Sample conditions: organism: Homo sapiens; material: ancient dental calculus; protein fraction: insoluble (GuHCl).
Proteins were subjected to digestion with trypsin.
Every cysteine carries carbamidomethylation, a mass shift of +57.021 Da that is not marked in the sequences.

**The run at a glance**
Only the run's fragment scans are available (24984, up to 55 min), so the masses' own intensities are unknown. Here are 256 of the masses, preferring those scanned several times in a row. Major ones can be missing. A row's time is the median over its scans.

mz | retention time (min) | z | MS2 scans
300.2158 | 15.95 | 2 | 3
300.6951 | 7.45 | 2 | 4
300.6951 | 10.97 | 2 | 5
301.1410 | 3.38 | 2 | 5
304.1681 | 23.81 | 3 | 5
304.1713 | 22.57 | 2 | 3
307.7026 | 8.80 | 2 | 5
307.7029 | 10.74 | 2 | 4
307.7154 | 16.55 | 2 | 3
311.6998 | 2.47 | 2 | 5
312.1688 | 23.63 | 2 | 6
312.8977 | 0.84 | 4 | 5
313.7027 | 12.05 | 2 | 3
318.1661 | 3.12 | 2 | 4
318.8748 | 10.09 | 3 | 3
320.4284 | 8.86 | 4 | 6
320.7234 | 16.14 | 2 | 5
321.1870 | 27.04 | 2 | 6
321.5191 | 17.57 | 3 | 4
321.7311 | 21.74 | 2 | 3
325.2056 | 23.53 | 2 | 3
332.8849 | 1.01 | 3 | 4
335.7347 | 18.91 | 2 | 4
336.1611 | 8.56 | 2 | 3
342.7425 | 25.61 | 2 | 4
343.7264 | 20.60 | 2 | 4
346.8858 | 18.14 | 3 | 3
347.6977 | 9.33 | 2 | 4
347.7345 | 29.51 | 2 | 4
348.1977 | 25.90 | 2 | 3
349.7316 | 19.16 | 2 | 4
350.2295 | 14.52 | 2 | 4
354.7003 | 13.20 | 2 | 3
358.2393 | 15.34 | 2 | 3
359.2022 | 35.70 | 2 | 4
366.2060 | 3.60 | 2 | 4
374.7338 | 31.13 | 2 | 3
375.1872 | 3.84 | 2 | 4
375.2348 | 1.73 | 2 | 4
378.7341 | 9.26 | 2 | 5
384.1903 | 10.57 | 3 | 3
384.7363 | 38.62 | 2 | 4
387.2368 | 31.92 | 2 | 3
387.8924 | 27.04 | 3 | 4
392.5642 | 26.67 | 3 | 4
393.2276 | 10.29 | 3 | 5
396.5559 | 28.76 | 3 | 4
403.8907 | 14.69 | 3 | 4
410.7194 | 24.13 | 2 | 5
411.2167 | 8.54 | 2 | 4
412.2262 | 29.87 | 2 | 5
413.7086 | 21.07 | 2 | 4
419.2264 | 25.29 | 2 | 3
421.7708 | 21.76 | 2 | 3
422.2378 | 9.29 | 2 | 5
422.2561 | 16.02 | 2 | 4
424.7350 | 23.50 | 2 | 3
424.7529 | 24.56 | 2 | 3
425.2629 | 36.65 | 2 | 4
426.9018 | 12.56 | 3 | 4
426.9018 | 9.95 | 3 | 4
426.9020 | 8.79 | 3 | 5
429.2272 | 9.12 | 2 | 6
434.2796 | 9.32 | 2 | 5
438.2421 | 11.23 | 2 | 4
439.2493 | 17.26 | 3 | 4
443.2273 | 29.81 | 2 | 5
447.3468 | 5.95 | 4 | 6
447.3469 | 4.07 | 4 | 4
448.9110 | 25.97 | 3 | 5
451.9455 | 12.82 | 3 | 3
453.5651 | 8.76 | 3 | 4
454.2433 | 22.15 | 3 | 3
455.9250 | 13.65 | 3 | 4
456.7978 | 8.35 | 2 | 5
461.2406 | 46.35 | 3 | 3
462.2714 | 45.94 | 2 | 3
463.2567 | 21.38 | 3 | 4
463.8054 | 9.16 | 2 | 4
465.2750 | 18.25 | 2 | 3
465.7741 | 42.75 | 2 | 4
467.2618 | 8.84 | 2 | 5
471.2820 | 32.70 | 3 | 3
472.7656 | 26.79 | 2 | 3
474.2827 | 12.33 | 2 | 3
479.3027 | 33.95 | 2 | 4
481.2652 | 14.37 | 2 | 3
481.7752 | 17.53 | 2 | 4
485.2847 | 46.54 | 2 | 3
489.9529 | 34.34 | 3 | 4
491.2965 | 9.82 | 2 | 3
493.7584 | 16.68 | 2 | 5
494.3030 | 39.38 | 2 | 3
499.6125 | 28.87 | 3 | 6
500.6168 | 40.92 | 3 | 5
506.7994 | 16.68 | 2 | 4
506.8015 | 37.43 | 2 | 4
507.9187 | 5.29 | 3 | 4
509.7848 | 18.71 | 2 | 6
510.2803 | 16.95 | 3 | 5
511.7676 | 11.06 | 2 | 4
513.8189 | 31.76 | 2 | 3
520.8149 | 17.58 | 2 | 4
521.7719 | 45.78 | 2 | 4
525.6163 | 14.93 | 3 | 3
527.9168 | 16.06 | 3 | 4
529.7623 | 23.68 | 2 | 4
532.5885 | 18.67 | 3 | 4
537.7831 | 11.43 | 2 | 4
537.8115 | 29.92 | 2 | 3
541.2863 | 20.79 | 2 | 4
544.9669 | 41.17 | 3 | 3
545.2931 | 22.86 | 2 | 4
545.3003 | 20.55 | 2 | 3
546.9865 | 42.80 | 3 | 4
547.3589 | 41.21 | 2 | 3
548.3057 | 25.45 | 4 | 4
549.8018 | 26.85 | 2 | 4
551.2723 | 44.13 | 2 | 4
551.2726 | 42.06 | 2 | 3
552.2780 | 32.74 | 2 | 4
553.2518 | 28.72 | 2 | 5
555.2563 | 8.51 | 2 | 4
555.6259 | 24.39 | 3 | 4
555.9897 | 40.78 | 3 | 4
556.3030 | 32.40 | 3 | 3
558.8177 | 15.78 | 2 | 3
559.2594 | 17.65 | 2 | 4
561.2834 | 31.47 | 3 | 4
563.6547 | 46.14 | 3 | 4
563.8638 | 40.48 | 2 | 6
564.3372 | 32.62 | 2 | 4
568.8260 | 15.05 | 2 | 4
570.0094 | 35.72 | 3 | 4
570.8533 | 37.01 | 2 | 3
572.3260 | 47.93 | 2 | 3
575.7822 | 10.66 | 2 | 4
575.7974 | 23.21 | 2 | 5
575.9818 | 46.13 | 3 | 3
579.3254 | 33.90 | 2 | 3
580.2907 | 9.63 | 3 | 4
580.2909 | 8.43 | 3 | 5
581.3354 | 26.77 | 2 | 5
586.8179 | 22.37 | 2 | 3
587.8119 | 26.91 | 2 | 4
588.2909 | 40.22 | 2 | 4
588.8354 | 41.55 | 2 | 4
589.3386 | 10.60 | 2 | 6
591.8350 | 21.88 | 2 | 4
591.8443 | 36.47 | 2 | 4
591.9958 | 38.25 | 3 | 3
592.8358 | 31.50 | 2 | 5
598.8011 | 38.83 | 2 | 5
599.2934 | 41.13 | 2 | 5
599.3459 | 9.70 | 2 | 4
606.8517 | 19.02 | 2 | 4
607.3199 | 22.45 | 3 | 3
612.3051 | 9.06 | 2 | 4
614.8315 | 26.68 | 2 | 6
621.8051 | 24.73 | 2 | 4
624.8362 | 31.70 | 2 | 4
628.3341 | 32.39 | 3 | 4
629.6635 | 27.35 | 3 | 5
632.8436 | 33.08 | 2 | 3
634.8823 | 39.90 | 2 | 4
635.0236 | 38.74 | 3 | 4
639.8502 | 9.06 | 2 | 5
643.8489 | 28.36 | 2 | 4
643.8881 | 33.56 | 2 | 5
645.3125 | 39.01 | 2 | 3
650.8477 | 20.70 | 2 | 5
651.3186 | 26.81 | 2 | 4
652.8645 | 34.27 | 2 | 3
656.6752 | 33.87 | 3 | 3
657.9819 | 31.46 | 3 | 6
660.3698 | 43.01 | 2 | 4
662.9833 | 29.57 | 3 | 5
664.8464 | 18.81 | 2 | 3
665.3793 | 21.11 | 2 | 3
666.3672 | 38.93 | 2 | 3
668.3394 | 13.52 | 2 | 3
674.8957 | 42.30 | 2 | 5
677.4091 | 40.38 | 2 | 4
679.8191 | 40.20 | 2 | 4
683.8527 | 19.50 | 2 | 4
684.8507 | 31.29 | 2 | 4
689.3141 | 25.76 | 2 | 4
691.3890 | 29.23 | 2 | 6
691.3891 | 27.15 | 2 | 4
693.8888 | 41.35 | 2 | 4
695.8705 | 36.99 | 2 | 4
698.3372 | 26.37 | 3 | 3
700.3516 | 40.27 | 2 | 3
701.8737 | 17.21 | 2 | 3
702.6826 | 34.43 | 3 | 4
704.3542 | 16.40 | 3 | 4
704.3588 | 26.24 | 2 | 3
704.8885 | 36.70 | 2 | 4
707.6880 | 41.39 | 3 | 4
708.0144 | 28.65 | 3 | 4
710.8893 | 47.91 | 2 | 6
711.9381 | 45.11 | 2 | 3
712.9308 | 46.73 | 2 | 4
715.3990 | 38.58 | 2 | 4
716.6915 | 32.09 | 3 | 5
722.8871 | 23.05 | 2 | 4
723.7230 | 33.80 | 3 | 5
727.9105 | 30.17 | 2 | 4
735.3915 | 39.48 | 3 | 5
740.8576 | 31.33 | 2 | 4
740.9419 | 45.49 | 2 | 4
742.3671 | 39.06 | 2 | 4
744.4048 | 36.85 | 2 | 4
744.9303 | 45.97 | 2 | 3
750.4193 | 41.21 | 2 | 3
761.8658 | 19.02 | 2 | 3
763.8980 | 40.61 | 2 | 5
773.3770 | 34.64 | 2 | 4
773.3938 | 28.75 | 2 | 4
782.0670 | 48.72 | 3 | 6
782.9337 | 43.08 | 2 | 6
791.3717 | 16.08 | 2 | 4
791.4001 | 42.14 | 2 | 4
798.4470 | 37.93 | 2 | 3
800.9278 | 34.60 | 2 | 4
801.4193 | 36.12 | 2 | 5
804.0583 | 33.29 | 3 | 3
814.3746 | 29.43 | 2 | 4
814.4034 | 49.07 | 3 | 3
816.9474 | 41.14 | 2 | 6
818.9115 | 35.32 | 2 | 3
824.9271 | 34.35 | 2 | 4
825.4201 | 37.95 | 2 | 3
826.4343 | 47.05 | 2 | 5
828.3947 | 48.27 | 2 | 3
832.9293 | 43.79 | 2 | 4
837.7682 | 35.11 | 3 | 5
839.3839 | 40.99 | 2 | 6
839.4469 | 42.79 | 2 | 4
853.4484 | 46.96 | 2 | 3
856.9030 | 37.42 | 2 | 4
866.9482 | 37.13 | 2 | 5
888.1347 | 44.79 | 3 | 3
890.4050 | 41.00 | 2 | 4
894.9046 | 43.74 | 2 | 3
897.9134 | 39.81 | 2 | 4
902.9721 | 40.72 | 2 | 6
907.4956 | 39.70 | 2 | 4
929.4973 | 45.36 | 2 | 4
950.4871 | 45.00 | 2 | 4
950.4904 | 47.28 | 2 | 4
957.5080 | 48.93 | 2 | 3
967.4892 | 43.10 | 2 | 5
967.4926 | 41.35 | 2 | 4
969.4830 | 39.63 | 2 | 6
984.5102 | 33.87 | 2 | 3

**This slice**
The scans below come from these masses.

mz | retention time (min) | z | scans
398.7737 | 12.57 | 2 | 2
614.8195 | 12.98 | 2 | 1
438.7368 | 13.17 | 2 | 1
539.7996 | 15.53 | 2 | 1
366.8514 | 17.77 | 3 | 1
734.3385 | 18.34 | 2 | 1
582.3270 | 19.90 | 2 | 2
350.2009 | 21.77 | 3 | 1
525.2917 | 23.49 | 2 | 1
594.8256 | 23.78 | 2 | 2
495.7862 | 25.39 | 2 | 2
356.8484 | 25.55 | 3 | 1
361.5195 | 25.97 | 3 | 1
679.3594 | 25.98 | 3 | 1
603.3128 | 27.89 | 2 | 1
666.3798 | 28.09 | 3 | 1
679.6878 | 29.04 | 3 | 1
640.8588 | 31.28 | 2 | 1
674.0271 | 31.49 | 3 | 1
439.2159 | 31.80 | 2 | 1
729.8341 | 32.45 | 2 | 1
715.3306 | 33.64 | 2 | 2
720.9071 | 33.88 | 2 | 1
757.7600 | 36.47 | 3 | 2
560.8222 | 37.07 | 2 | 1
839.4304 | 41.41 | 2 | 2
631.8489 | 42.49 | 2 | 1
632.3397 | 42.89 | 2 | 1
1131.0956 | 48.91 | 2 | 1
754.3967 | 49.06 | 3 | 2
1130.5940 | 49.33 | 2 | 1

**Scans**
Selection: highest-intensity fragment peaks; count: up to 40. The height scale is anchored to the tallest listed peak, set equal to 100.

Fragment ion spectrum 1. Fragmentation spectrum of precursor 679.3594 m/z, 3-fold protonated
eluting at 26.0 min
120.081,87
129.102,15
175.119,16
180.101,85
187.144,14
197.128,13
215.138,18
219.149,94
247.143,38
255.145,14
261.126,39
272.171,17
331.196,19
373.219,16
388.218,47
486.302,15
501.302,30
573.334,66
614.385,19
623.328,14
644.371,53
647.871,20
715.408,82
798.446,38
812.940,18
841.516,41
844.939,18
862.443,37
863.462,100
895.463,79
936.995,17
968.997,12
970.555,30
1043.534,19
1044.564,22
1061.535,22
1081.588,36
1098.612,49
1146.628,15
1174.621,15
Candidate peptides:
1) VFTGNRPTTSIM(+15.99)AASLTPR | 99%
Interpreted peaks: 120.081: immonium F, 175.119: y1+, 187.144: internal-LT-CO, 197.128: internal-LT-H2O, 215.138: internal-LT, 219.149: a2+, 247.143: b2+, 255.145: y2-NH3+, 261.126: internal-IM(+15.99), 272.171: y2+, 373.219: y3+, 486.302: y4+, 573.334: y5+, 644.371: y6+, 715.408: y7+, 798.446: y8-CH4SO+, 812.940: y16-CH4SO++, 844.939: y16++, 862.443: y8+, 863.462: y17-CH4SO++, 895.463: y17++, 936.995: y18-CH4SO++, 968.997: y18++, 1061.535: b10+, 1146.628: a11+, 1174.621: b11+

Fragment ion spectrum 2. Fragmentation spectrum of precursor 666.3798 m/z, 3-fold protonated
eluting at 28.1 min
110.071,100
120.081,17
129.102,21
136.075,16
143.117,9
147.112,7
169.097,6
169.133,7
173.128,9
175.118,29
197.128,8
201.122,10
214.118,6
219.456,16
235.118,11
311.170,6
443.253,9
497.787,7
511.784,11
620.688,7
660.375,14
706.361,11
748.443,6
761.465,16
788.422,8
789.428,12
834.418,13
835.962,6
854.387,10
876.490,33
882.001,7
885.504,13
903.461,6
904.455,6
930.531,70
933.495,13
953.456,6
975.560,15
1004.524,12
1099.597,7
Candidate peptides:
1) HPIRPGVQHVDFLLVNR | 90%
Interpreted peaks: 110.071: immonium H, 120.081: immonium F, 175.118: y1+, 214.118: internal-VN, 235.118: b2+, 443.253: b8++, 511.784: b9++, 620.688: y16+++, 660.375: precursor-H2O+++, 761.465: y6+, 876.490: y7+, 882.001: y15++, 885.504: b8+, 930.531: y16++, 975.560: y8+

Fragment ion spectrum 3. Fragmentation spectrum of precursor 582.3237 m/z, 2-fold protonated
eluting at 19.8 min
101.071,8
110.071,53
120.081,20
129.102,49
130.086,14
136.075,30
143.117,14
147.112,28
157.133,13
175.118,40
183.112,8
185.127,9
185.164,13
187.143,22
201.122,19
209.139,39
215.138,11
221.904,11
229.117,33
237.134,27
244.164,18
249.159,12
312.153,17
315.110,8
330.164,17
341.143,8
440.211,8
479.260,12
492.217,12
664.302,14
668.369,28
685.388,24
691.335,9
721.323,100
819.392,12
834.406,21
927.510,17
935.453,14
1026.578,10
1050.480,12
Candidate peptides:
1) HVELPDQVVK | 98%
Interpreted peaks: 101.071: immonium Q, 110.071: immonium H, 129.102: y1-H2O+, 130.086: y1-NH3+, 147.112: y1+, 209.139: a2+, 237.134: b2+, 341.143: internal-PDQ, 440.211: internal-PDQV, 479.260: b4+, 685.388: y6+, 691.335: b6+, 819.392: b7+, 927.510: y8+, 1026.578: y9+

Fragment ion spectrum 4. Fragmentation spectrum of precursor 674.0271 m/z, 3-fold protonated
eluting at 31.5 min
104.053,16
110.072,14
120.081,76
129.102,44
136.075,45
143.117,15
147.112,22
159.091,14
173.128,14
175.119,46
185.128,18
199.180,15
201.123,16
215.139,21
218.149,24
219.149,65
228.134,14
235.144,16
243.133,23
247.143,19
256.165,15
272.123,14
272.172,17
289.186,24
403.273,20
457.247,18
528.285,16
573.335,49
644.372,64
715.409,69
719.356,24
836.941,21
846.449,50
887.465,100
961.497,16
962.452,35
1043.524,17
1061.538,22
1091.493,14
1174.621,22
Relative to scan 1, the neutral mass is about 16.00 Da lighter. Shared peaks include scan 1's b2+, b10+, b11+, y1+, y2+, y5+, y6+ and y7+. Moved by the same mass, divided by the ion's charge: scan 1's y8+ to 846.449, y16++ to 836.941, y17++ to 887.465.
Candidate peptides:
1) VFTGNRPTTSIMAASLTPR | 99%
Interpreted peaks: 104.053: immonium M, 120.081: immonium F, 173.128: internal-SI-CO, 175.119: y1+, 201.123: internal-SI, 215.139: internal-LT, 219.149: a2+, 235.144: y4-NH3++, 247.143: b2+, 272.172: y2+, 573.335: y5+, 644.372: y6+, 715.409: y7+, 836.941: y16++, 846.449: y8+, 887.465: y17++, 1043.524: b10-H2O+, 1061.538: b10+, 1174.621: b11+

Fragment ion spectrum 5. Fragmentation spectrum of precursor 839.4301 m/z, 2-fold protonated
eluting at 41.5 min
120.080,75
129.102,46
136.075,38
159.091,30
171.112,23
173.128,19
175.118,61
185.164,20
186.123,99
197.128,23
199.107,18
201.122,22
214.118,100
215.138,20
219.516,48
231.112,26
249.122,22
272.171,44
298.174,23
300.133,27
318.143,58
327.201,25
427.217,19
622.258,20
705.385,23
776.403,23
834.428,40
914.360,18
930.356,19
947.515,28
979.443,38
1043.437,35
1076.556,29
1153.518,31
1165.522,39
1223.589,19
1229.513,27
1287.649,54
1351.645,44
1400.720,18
Candidate peptides: not identified

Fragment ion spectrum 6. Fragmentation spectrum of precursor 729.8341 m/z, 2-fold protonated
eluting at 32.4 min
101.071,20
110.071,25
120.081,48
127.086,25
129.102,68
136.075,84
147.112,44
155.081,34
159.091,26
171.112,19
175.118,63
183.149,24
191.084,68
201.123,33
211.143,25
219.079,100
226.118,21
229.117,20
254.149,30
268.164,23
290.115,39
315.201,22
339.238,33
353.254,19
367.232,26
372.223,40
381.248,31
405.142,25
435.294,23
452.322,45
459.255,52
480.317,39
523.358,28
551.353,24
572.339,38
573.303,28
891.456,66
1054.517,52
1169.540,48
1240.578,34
Candidate peptides:
1) M(+15.99)AADYGFDISGPAK | 99%
Interpreted peaks: 120.081: immonium F, 129.102: y1-H2O+, 136.075: immonium Y, 147.112: y1+, 155.081: b2-CH4SO+, 191.084: a2+, 201.123: y2-NH3+, 219.079: b2+, 226.118: b3-CH4SO+, 229.117: internal-DI, 290.115: b3+, 315.201: y3+, 372.223: y4+, 405.142: b4+, 459.255: y5+, 572.339: y6+, 891.456: y9+, 1054.517: y10+, 1169.540: y11+, 1240.578: y12+

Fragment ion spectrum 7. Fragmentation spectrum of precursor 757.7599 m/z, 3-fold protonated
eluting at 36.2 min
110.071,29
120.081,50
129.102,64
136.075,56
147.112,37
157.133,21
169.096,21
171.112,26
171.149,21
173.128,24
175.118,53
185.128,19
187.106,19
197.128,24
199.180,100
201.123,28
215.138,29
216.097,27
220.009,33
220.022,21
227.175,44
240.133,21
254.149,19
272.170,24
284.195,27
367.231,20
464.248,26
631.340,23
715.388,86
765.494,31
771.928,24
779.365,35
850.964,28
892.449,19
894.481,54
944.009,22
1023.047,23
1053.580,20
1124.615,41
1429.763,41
Candidate peptides:
1) LLGTVSSALPAHAQCPVVVVPR | 99%
Interpreted peaks: 110.071: immonium H, 157.133: internal-AL-CO, 169.096: internal-PA, 171.112: internal-LG, 173.128: internal-TV-CO, 175.118: y1+, 185.128: internal-AL, 187.106: internal-VS, 197.128: internal-PV, 199.180: a2+, 201.123: internal-TV, 227.175: b2+, 272.170: y2+, 284.195: b3+, 367.231: b4-H2O+, 631.340: y11++, 715.388: y13++, 765.494: y7+, 771.928: y14++, 850.964: y16++, 894.481: y17++, 944.009: y18++, 1023.047: y20++, 1053.580: y9+, 1124.615: y10+, 1429.763: y13+

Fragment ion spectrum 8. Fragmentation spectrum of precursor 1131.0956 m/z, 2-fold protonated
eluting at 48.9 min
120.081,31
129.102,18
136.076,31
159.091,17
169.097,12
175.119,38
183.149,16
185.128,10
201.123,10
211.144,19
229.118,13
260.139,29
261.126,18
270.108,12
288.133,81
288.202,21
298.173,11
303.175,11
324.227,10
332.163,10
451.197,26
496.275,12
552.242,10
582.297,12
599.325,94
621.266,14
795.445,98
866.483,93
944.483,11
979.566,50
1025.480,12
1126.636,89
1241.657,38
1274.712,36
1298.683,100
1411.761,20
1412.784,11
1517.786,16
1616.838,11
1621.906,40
Candidate peptides:
1) TWYTSPLLGDFIAPVPAQQR isolated at M+1 | 99%
Interpreted peaks: 120.081: immonium F, 136.076: immonium Y, 159.091: immonium W, 169.097: internal-AP, 175.119: y1+, 183.149: internal-PL-CO, 185.128: internal-IA, 211.144: internal-PL, 260.139: a2+, 288.133: b2+, 298.173: internal-SPL, 303.175: y2+, 324.227: internal-PLL, 451.197: b3+, 496.275: internal-PLLGD, 552.242: b4+, 582.297: y5-NH3+, 599.325: y5+, 621.266: b5-H2O+, 795.445: y7+, 866.483: y8+, 944.483: b8-H2O+, 979.566: y9+, 1126.636: y10+, 1241.657: y11+, 1298.683: y12+, 1411.761: y13+, 1621.906: y15+

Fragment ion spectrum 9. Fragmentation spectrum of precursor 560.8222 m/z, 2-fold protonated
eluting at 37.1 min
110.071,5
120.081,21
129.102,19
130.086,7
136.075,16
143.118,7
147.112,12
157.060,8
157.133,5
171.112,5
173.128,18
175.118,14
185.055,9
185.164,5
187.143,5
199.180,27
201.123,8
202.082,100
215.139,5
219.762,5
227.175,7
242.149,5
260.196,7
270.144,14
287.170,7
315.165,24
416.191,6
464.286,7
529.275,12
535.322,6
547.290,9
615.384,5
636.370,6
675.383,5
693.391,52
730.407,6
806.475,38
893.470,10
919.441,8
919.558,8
Candidate peptides:
1) SNILGTAGFIK | 99%
Interpreted peaks: 120.081: immonium F, 129.102: y1-H2O+, 130.086: y1-NH3+, 143.118: internal-LG-CO, 147.112: y1+, 171.112: internal-LG, 185.055: b2-NH3+, 199.180: internal-IL-CO, 202.082: b2+, 227.175: internal-IL, 260.196: y2+, 287.170: a3+, 315.165: b3+, 464.286: y4+, 535.322: y5+, 636.370: y6+, 675.383: y7-H2O+, 693.391: y7+, 806.475: y8+, 919.558: y9+

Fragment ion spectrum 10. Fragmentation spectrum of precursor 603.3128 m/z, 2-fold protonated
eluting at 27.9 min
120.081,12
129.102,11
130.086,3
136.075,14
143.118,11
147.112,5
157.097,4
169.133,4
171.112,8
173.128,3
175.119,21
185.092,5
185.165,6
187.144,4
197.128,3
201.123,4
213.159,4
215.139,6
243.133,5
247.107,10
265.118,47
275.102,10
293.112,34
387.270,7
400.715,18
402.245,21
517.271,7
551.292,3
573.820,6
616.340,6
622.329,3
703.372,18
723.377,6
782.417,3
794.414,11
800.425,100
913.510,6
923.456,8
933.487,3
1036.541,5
Candidate peptides:
1) EYIPSVDAGVR | 99%
Interpreted peaks: 129.102: internal-GV-CO, 136.075: immonium Y, 157.097: internal-GV, 175.119: y1+, 185.092: internal-PS, 265.118: a2+, 275.102: b2-H2O+, 293.112: b2+, 400.715: y8++, 402.245: y4+, 517.271: y5+, 616.340: y6+, 703.372: y7+, 782.417: y8-H2O+, 800.425: y8+, 913.510: y9+

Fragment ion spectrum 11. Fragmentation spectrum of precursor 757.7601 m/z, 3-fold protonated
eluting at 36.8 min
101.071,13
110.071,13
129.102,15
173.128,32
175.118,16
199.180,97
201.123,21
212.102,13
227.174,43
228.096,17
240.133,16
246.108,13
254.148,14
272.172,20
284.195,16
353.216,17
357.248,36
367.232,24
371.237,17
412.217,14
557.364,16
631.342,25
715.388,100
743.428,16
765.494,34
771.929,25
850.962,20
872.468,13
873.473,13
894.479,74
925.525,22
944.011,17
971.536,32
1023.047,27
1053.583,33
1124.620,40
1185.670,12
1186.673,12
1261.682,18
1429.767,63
The same precursor as scan 7. Shared peaks include scan 7's y11++, y13+, y13++, y14++, y16++, y17++, y18++ and y20++.
Candidate peptides:
1) LLGTVSSALPAHAQCPVVVVPR | 99%
Interpreted peaks: 101.071: immonium Q, 110.071: immonium H, 173.128: internal-TV-CO, 175.118: y1+, 199.180: a2+, 201.123: internal-TV, 227.174: b2+, 228.096: internal-SSA-H2O, 246.108: internal-SSA, 272.172: y2+, 284.195: b3+, 353.216: internal-ALPA, 367.232: b4-H2O+, 371.237: y3+, 631.342: y11++, 715.388: y13++, 765.494: y7+, 771.929: y14++, 850.962: y16++, 894.479: y17++, 925.525: y8+, 944.011: y18++, 1023.047: y20++, 1053.583: y9+, 1124.620: y10+, 1261.682: y11+, 1429.767: y13+

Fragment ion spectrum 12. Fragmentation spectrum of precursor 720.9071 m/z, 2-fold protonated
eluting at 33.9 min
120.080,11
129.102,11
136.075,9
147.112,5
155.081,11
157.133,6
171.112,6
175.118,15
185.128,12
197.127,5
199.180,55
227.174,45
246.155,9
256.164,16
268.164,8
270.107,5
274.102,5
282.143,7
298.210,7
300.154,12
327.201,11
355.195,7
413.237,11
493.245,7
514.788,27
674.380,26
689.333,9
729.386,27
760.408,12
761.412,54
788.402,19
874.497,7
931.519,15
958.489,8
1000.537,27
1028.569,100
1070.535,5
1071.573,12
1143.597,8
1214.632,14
Candidate peptides:
1) LLADPGISPTSTLR | 99%
Interpreted peaks: 155.081: internal-PG, 157.133: internal-LA-CO, 171.112: internal-GI, 175.118: y1+, 185.128: internal-LA, 199.180: a2+, 227.174: b2+, 268.164: internal-PGI, 270.107: internal-DPG, 298.210: b3+, 300.154: internal-LAD, 355.195: internal-PGIS, 413.237: b4+, 514.788: y10++, 674.380: y6+, 761.412: y7+, 874.497: y8+, 931.519: y9+, 1028.569: y10+, 1143.597: y11+, 1214.632: y12+

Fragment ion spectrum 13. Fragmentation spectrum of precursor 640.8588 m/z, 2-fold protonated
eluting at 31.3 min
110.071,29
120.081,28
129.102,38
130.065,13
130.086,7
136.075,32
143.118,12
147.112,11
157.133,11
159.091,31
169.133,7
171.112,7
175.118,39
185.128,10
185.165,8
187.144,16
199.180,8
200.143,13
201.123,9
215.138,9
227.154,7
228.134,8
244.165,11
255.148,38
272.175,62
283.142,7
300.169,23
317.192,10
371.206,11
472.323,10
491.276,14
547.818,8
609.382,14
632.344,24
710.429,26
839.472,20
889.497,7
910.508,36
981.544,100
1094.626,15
Candidate peptides:
1) WLAAETHALLR | 99%
Interpreted peaks: 110.071: immonium H, 157.133: internal-LA-CO, 159.091: immonium W, 175.118: y1+, 185.128: internal-LA, 272.175: a2+, 300.169: b2+, 371.206: b3+, 472.323: y4+, 491.276: y9++, 547.818: y10++, 609.382: y5+, 632.344: precursor-NH3++, 710.429: y6+, 839.472: y7+, 910.508: y8+, 981.544: y9+, 1094.626: y10+

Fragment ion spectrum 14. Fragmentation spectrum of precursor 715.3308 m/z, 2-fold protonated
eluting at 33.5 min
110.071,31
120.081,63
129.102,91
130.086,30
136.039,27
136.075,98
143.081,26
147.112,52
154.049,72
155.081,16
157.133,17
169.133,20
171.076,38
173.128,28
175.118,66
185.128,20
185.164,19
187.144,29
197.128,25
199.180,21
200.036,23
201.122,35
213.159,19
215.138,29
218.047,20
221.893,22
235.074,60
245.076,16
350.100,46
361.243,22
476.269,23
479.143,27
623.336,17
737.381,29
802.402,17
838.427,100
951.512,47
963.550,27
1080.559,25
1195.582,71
Candidate peptides:
1) SM(+15.99)DEITNFDTLK | 99%
Interpreted peaks: 120.081: immonium F, 129.102: y1-H2O+, 130.086: y1-NH3+, 147.112: y1+, 171.076: b2-CH4SO+, 187.144: internal-IT-CO, 197.128: internal-IT-H2O, 215.138: internal-IT, 235.074: b2+, 245.076: internal-DE, 350.100: b3+, 361.243: y3+, 476.269: y4+, 479.143: b4+, 623.336: y5+, 737.381: y6+, 838.427: y7+, 951.512: y8+, 1080.559: y9+, 1195.582: y10+

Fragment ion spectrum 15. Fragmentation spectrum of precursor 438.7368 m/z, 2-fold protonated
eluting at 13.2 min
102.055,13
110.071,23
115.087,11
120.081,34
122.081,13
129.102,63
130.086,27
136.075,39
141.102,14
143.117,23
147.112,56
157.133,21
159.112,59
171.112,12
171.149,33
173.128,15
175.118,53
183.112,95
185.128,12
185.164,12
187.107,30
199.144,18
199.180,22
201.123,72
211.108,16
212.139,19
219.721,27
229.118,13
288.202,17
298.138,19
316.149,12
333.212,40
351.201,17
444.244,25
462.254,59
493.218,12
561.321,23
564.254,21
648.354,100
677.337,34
Candidate peptides:
1) EVSVESVK | 90%
Interpreted peaks: 102.055: a1+, 129.102: y1-H2O+, 130.086: y1-NH3+, 147.112: y1+, 201.123: a2+, 211.108: b2-H2O+, 229.118: b2+, 298.138: b3-H2O+, 316.149: b3+, 333.212: y3+, 444.244: y4-H2O+, 462.254: y4+, 561.321: y5+, 648.354: y6+

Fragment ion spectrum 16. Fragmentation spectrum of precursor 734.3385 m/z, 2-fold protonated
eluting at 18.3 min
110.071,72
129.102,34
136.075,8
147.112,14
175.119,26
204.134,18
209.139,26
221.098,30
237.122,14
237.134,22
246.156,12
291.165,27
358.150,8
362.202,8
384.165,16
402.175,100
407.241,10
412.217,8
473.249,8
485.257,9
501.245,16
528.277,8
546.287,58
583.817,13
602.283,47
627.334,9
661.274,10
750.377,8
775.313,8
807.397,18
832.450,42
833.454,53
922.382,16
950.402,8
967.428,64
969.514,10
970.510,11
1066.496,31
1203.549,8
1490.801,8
Candidate peptides:
1) TYHVCGGFPSASGK | 99%
Interpreted peaks: 110.071: immonium H, 129.102: y1-H2O+, 136.075: immonium Y, 147.112: y1+, 204.134: y2+, 209.139: internal-HV-CO, 237.122: a2+, 237.134: internal-HV, 291.165: y3+, 362.202: y4+, 384.165: b3-H2O+, 402.175: b3+, 473.249: a4+, 501.245: b4+, 528.277: y6-H2O+, 546.287: y6+, 602.283: y12++, 661.274: b5+, 750.377: y8+, 775.313: b7+, 807.397: y9+, 922.382: b8+, 950.402: y10-NH3+, 967.428: y10+, 1066.496: y11+, 1203.549: y12+

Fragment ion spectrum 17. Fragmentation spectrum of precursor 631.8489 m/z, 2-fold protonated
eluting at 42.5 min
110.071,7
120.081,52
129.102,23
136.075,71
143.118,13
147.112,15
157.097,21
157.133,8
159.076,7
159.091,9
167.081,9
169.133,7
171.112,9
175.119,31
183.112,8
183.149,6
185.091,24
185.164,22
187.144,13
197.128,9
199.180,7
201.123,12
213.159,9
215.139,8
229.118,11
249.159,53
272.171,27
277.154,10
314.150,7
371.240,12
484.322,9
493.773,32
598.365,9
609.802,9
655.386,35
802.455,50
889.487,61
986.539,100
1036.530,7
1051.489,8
Candidate peptides:
1) IYPSFGNLVPR | 99%
Interpreted peaks: 120.081: immonium F, 136.075: immonium Y, 157.097: internal-PS-CO, 167.081: internal-PS-H2O, 169.133: internal-VP-CO, 175.119: y1+, 185.091: internal-PS, 185.164: internal-LV-CO, 197.128: internal-VP, 213.159: internal-LV, 249.159: a2+, 272.171: y2+, 277.154: b2+, 371.240: y3+, 484.322: y4+, 493.773: y9++, 598.365: y5+, 655.386: y6+, 802.455: y7+, 889.487: y8+, 986.539: y9+

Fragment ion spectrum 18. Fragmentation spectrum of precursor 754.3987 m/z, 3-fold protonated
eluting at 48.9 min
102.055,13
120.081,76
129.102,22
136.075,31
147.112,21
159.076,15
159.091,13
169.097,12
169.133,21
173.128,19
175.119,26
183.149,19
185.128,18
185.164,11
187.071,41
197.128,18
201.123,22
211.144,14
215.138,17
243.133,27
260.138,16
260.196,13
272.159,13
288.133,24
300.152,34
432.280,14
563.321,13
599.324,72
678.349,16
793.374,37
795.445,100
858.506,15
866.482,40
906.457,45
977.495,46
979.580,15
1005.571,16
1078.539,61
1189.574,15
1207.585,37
Candidate peptides:
1) TWYTSPLLGDFIAPVPAQQR isolated at M+1 | 90%
Interpreted peaks: 120.081: immonium F, 136.075: immonium Y, 159.091: immonium W, 175.119: y1+, 260.138: a2+, 288.133: b2+, 599.324: y5+, 795.445: y7+, 866.482: y8+

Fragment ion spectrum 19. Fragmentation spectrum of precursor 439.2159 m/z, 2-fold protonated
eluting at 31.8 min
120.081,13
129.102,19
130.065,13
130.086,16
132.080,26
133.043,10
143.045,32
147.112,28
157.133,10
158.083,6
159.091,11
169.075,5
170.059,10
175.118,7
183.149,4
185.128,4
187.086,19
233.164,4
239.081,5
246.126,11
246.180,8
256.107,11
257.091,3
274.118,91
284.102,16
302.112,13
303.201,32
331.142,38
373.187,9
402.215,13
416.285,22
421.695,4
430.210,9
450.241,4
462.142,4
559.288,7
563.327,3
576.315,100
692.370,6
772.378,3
Candidate peptides:
1) DWCLGVK | 98%
Interpreted peaks: 129.102: y1-H2O+, 130.086: y1-NH3+, 133.043: immonium C(cam), 147.112: y1+, 159.091: immonium W, 246.180: y2+, 274.118: a2+, 284.102: b2-H2O+, 302.112: b2+, 303.201: y3+, 331.142: internal-CLG, 373.187: y6-NH3++, 416.285: y4+, 430.210: precursor-H2O++, 462.142: b3+, 559.288: y5-NH3+, 576.315: y5+

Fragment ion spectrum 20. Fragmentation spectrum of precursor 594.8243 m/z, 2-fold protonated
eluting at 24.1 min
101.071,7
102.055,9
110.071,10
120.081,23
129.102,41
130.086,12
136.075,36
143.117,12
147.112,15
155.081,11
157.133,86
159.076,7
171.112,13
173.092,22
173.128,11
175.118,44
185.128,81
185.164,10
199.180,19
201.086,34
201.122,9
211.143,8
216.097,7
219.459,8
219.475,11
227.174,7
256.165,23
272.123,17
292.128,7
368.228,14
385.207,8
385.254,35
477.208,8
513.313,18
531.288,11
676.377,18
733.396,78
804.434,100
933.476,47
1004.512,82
Candidate peptides:
1) ALAEAGYQPLR | 99%
Interpreted peaks: 101.071: immonium Q, 102.055: immonium E, 136.075: immonium Y, 157.133: a2+, 173.092: internal-AE-CO, 175.118: y1+, 185.128: b2+, 201.086: internal-AE, 211.143: internal-PL, 256.165: b3+, 272.123: internal-AEA, 292.128: internal-YQ, 368.228: y3-NH3+, 385.207: b4+, 385.254: y3+, 513.313: y4+, 676.377: y5+, 733.396: y6+, 804.434: y7+, 933.476: y8+, 1004.512: y9+

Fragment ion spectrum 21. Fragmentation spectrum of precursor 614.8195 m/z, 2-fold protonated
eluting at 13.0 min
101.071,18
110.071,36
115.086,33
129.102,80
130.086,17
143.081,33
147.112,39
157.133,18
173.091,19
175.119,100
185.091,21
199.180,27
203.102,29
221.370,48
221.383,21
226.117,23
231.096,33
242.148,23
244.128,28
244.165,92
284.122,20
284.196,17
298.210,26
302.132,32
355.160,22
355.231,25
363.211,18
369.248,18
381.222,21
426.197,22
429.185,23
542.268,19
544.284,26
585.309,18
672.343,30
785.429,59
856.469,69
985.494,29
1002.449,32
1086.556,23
Candidate peptides:
1) AATEALQYHPK | 99%
Interpreted peaks: 101.071: immonium Q, 110.071: immonium H, 115.086: a2+, 129.102: y1-H2O+, 130.086: y1-NH3+, 143.081: b2+, 147.112: y1+, 173.091: internal-AT, 203.102: internal-TE-CO, 226.117: b3-H2O+, 231.096: internal-TE, 242.148: internal-LQ, 244.128: b3+, 244.165: y2+, 284.122: internal-ATE-H2O, 302.132: internal-ATE, 355.160: b4-H2O+, 363.211: y3-H2O+, 381.222: y3+, 426.197: b5-H2O+, 429.185: internal-QYH, 542.268: internal-LQYH, 544.284: y4+, 672.343: y5+, 785.429: y6+, 856.469: y7+, 1086.556: y9+

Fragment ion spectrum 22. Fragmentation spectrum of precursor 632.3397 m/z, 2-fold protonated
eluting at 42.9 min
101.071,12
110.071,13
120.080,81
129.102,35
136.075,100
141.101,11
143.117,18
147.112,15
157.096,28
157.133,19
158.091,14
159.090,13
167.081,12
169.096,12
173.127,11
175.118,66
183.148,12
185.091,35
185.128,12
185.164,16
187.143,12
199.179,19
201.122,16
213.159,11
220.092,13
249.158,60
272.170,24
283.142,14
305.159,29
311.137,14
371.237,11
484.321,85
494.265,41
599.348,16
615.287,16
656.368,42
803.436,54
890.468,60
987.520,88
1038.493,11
Against scan 17, the neutral mass is about 0.98 Da heavier. Shared peaks include that scan's y1+, y2+, y3+ and y4+. Moved by the same mass: that scan's y5+ to 599.348, y6+ to 656.368, y7+ to 803.436, y8+ to 890.468, y9+ to 987.520.
Candidate peptides:
1) IYPSFGN(+0.98)LVPR | 99%
Interpreted peaks: 120.080: immonium F, 136.075: immonium Y, 157.096: internal-PS-CO, 158.091: y1-NH3+, 167.081: internal-PS-H2O, 175.118: y1+, 185.091: internal-PS, 185.164: internal-LV-CO, 213.159: internal-LV, 249.158: a2+, 272.170: y2+, 371.237: y3+, 484.321: y4+, 494.265: y9++, 599.348: y5+, 656.368: y6+, 803.436: y7+, 890.468: y8+, 987.520: y9+

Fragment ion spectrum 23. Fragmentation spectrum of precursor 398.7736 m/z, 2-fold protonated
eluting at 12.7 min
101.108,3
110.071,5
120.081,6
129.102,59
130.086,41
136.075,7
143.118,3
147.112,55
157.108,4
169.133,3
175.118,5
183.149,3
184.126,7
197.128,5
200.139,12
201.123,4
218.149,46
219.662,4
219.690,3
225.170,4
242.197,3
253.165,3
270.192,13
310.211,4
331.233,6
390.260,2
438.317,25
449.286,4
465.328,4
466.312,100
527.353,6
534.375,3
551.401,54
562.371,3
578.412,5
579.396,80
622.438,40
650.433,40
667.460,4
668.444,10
Candidate peptides:
1) RIPVIAK | 95%
Interpreted peaks: 101.108: immonium K, 129.102: y1-H2O+, 130.086: y1-NH3+, 147.112: y1+, 169.133: internal-PV-CO, 197.128: internal-PV, 200.139: y2-H2O+, 201.123: y2-NH3+, 218.149: y2+, 242.197: a2+, 253.165: b2-NH3+, 270.192: b2+, 310.211: internal-IPV, 331.233: y3+, 390.260: precursor-NH3++, 438.317: a4+, 449.286: b4-NH3+, 466.312: b4+, 527.353: y5+, 551.401: a5+, 562.371: b5-NH3+, 579.396: b5+, 622.438: a6+, 650.433: b6+

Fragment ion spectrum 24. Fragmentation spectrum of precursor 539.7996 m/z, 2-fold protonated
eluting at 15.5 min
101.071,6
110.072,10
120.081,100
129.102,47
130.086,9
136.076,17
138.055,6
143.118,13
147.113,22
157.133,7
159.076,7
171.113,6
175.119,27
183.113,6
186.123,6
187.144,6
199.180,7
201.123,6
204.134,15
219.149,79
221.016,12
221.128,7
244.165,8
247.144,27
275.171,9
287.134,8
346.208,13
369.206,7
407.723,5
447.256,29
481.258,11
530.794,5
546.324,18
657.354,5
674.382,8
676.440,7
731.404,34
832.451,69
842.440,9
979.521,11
Candidate peptides:
1) VFTGQVTAAGK | 99%
Interpreted peaks: 101.071: immonium Q, 120.081: immonium F, 129.102: y1-H2O+, 130.086: y1-NH3+, 147.113: y1+, 159.076: internal-TG, 183.113: internal-VT-H2O, 186.123: y2-H2O+, 201.123: internal-VT, 204.134: y2+, 219.149: a2+, 247.144: b2+, 275.171: y3+, 287.134: internal-TGQ, 346.208: y4+, 407.723: y9-H2O++, 447.256: y5+, 481.258: y10-H2O++, 530.794: precursor-H2O++, 546.324: y6+, 657.354: y7-NH3+, 674.382: y7+, 731.404: y8+, 832.451: y9+, 979.521: y10+

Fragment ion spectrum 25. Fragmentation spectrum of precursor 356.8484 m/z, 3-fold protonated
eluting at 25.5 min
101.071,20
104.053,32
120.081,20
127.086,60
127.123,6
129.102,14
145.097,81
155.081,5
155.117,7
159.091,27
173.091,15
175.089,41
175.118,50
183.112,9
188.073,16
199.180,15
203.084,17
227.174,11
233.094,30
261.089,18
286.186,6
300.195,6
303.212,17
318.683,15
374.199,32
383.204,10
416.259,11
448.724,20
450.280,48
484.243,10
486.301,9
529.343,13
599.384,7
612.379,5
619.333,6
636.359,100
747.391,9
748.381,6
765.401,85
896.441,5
Candidate peptides:
1) TAMEWFKR | 99%
Interpreted peaks: 104.053: immonium M, 120.081: immonium F, 145.097: a2+, 155.081: b2-H2O+, 159.091: immonium W, 173.091: b2+, 175.089: internal-AM-CO, 175.118: y1+, 203.084: internal-AM, 233.094: internal-ME-CO, 261.089: internal-ME, 286.186: y2-NH3+, 303.212: y2+, 318.683: y4++, 374.199: y5-H2O++, 383.204: y5++, 448.724: y6++, 450.280: y3+, 484.243: y7++, 619.333: y4-NH3+, 636.359: y4+, 747.391: y5-H2O+, 748.381: y5-NH3+, 765.401: y5+, 896.441: y6+

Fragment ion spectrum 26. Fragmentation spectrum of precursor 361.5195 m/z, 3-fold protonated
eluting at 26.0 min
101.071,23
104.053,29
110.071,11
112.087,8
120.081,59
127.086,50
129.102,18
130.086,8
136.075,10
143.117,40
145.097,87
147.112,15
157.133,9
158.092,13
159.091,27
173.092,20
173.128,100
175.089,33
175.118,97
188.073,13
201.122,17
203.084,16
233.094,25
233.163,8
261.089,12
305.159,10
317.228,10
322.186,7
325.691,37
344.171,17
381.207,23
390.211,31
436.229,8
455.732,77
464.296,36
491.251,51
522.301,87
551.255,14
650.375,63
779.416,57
Against scan 25, the neutral mass is about 14.01 Da heavier. Recurring here: scan 25's b2+ and y1+. Moved by the same mass, divided by the ion's charge: scan 25's y2+ to 317.228, y3+ to 464.296, y4+ to 650.375, y4++ to 325.691, y5+ to 779.416.
Candidate peptides:
1) TAMEWFK(+14.02)R | 90%
Interpreted peaks: 104.053: immonium M, 112.087: immonium R-NH3, 120.081: immonium F, 145.097: a2+, 158.092: y1-NH3+, 159.091: immonium W, 173.092: b2+, 175.089: internal-AM-CO, 175.118: y1+, 203.084: internal-AM, 233.094: internal-ME-CO, 261.089: internal-ME, 317.228: y2+, 325.691: y4++, 381.207: y5-H2O++, 390.211: y5++, 455.732: y6++, 464.296: y3+, 491.251: y7++, 650.375: y4+, 779.416: y5+

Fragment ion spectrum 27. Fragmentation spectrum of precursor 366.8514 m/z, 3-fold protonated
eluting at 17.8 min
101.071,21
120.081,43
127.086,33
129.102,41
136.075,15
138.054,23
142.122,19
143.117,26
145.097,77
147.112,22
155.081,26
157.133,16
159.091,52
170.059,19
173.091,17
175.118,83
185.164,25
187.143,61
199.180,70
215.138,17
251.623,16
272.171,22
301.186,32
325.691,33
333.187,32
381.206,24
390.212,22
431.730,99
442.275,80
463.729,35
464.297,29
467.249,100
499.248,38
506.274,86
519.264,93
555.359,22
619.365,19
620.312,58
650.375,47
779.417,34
Compared with scan 26, the neutral mass is about 16.00 Da heavier. Shared peaks include that scan's b2+, y1+, y3+, y4+, y4++, y5+ and y5++. Shifted by that mass, divided by the ion's charge: scan 26's y6++ to 463.729, y7++ to 499.248.
Candidate peptides:
1) TAM(+15.99)EWFK(+14.02)R | 90%
Interpreted peaks: 120.081: immonium F, 145.097: a2+, 155.081: b2-H2O+, 159.091: immonium W, 173.091: b2+, 175.118: y1+, 325.691: y4++, 381.206: y5-H2O++, 390.212: y5++, 431.730: y6-CH4SO++, 463.729: y6++, 464.297: y3+, 467.249: y7-CH4SO++, 499.248: y7++, 650.375: y4+, 779.417: y5+

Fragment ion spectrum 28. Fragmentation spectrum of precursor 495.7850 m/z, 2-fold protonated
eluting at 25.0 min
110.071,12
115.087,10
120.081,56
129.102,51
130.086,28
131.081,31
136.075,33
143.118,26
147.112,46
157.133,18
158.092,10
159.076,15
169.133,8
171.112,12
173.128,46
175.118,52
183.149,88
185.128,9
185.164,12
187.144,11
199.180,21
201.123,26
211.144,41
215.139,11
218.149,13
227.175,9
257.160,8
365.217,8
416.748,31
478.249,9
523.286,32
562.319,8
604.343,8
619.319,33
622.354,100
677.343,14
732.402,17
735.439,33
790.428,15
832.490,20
Candidate peptides:
1) SAPIVGTFAK | 99%
Interpreted peaks: 120.081: immonium F, 129.102: y1-H2O+, 130.086: y1-NH3+, 131.081: a2+, 147.112: y1+, 159.076: b2+, 183.149: internal-PI-CO, 201.123: y2-NH3+, 211.144: internal-PI, 218.149: y2+, 365.217: y3+, 416.748: y8++, 523.286: y5+, 604.343: y6-H2O+, 622.354: y6+, 735.439: y7+, 832.490: y8+

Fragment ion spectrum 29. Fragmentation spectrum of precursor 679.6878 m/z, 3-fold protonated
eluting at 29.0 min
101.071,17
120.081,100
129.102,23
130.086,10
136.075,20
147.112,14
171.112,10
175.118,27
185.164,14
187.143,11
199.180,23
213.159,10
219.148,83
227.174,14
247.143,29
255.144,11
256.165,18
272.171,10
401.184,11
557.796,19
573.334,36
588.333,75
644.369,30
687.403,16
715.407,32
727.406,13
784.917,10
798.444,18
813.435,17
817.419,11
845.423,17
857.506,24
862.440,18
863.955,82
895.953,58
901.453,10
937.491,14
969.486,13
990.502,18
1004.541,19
Against scan 1, the neutral mass is about 0.99 Da heavier. The peaks in common include scan 1's b2+, y1+, y2+, y5+, y6+, y7+ and y8+. Shifted by that mass, divided by the ion's charge: scan 1's y16++ to 845.423, y17++ to 895.953, y18++ to 969.486.
Candidate peptides:
1) VFTGN(+0.98)RPTTSIM(+15.99)AASLTPR | 85%
2) anything else | 15%
Interpreted peaks: 120.081: immonium F, 175.118: y1+, 219.148: a2+, 247.143: b2+, 255.144: y2-NH3+, 272.171: y2+, 573.334: y5+, 644.369: y6+, 715.407: y7+, 798.444: y8-CH4SO+, 813.435: y16-CH4SO++, 845.423: y16++, 862.440: y8+, 863.955: y17-CH4SO++, 895.953: y17++, 937.491: y18-CH4SO++, 969.486: y18++

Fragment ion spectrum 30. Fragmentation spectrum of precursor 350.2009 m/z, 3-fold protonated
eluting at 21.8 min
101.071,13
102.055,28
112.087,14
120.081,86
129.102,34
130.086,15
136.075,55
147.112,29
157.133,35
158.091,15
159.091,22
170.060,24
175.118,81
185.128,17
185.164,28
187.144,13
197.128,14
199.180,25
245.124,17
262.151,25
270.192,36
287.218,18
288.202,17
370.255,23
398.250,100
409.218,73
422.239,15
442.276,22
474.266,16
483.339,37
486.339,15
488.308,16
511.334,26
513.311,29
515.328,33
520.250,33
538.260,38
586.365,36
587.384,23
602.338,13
Candidate peptides:
1) RLQIEFSR | 99%
Interpreted peaks: 101.071: immonium Q, 102.055: immonium E, 112.087: immonium R-NH3, 120.081: immonium F, 158.091: y1-NH3+, 175.118: y1+, 245.124: y2-NH3+, 262.151: y2+, 270.192: b2+, 370.255: a3+, 398.250: b3+, 409.218: y3+, 483.339: a4+, 511.334: b4+, 520.250: y4-H2O+, 538.260: y4+

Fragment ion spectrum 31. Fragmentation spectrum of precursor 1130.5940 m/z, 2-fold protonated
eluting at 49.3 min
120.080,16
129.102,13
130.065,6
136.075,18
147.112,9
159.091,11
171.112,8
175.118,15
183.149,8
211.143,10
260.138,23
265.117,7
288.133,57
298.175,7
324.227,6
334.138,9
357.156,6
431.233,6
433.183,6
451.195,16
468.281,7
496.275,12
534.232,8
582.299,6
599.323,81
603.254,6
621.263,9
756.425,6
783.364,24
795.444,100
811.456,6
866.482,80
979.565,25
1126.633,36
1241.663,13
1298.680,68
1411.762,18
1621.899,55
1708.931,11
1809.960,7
Candidate peptides:
1) TWYTSPLLGDFIAPVPAQQR | 99%
Interpreted peaks: 120.080: immonium F, 136.075: immonium Y, 159.091: immonium W, 171.112: internal-LG, 175.118: y1+, 183.149: internal-PL-CO, 211.143: internal-PL, 260.138: a2+, 265.117: internal-YT, 288.133: b2+, 298.175: internal-SPL, 324.227: internal-PLL, 431.233: y3+, 433.183: b3-H2O+, 451.195: b3+, 496.275: internal-PLLGD, 534.232: b4-H2O+, 582.299: y5-NH3+, 599.323: y5+, 621.263: b5-H2O+, 795.444: y7+, 811.456: y15++, 866.482: y8+, 979.565: y9+, 1126.633: y10+, 1241.663: y11+, 1298.680: y12+, 1411.762: y13+, 1621.899: y15+, 1708.931: y16+

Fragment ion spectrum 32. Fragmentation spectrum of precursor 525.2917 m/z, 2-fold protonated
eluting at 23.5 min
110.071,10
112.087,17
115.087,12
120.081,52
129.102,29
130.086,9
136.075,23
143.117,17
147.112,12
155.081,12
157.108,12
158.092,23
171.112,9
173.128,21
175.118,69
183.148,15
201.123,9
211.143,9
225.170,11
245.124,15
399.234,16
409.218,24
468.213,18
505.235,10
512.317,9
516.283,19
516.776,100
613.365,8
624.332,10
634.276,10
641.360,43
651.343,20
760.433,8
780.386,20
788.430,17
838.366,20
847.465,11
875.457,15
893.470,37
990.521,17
Relative to scan 30, the neutral mass is about 0.99 Da heavier. Recurring here: that scan's y1+ and y3+. Moved by the same mass: that scan's b3+ to 399.234, b4+ to 512.317.
Candidate peptides:
1) RLQ(+0.98)IEFSR | 99%
Interpreted peaks: 112.087: immonium R-NH3, 120.081: immonium F, 157.108: y1-H2O+, 158.092: y1-NH3+, 175.118: y1+, 245.124: y2-NH3+, 399.234: b3+, 409.218: y3+, 512.317: b4+, 516.283: precursor-H2O++, 516.776: precursor-NH3++, 613.365: a5+, 624.332: b5-NH3+, 641.360: b5+, 651.343: y5+, 760.433: a6+, 780.386: y6+, 788.430: b6+, 847.465: a7+, 875.457: b7+, 893.470: y7+

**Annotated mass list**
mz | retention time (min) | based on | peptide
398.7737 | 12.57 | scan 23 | RIPVIAK
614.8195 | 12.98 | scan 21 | AATEALQYHPK
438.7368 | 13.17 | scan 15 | EVSVESVK
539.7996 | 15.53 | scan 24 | VFTGQVTAAGK
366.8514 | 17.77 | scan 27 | TAM(+15.99)EWFK(+14.02)R
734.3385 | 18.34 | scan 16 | TYHVCGGFPSASGK
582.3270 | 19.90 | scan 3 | HVELPDQVVK
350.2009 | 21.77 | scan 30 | RLQIEFSR
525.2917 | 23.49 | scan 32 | RLQ(+0.98)IEFSR
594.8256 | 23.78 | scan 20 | ALAEAGYQPLR
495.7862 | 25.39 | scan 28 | SAPIVGTFAK
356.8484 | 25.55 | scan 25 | TAMEWFKR
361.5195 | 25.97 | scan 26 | TAMEWFK(+14.02)R
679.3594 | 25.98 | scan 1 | VFTGNRPTTSIM(+15.99)AASLTPR
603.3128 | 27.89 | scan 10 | EYIPSVDAGVR
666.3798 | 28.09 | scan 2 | HPIRPGVQHVDFLLVNR
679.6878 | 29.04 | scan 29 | VFTGN(+0.98)RPTTSIM(+15.99)AASLTPR
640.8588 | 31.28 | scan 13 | WLAAETHALLR
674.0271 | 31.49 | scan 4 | VFTGNRPTTSIMAASLTPR
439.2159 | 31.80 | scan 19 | DWCLGVK
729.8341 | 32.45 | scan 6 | M(+15.99)AADYGFDISGPAK
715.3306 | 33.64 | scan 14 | SM(+15.99)DEITNFDTLK
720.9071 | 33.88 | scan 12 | LLADPGISPTSTLR
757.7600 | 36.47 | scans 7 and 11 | LLGTVSSALPAHAQCPVVVVPR
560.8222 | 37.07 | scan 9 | SNILGTAGFIK
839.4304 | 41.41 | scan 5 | unlabelled
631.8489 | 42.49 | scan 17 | IYPSFGNLVPR
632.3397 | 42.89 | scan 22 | IYPSFGN(+0.98)LVPR
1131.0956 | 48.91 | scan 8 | TWYTSPLLGDFIAPVPAQQR isolated at M+1
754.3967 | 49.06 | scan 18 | TWYTSPLLGDFIAPVPAQQR isolated at M+1
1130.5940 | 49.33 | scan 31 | TWYTSPLLGDFIAPVPAQQR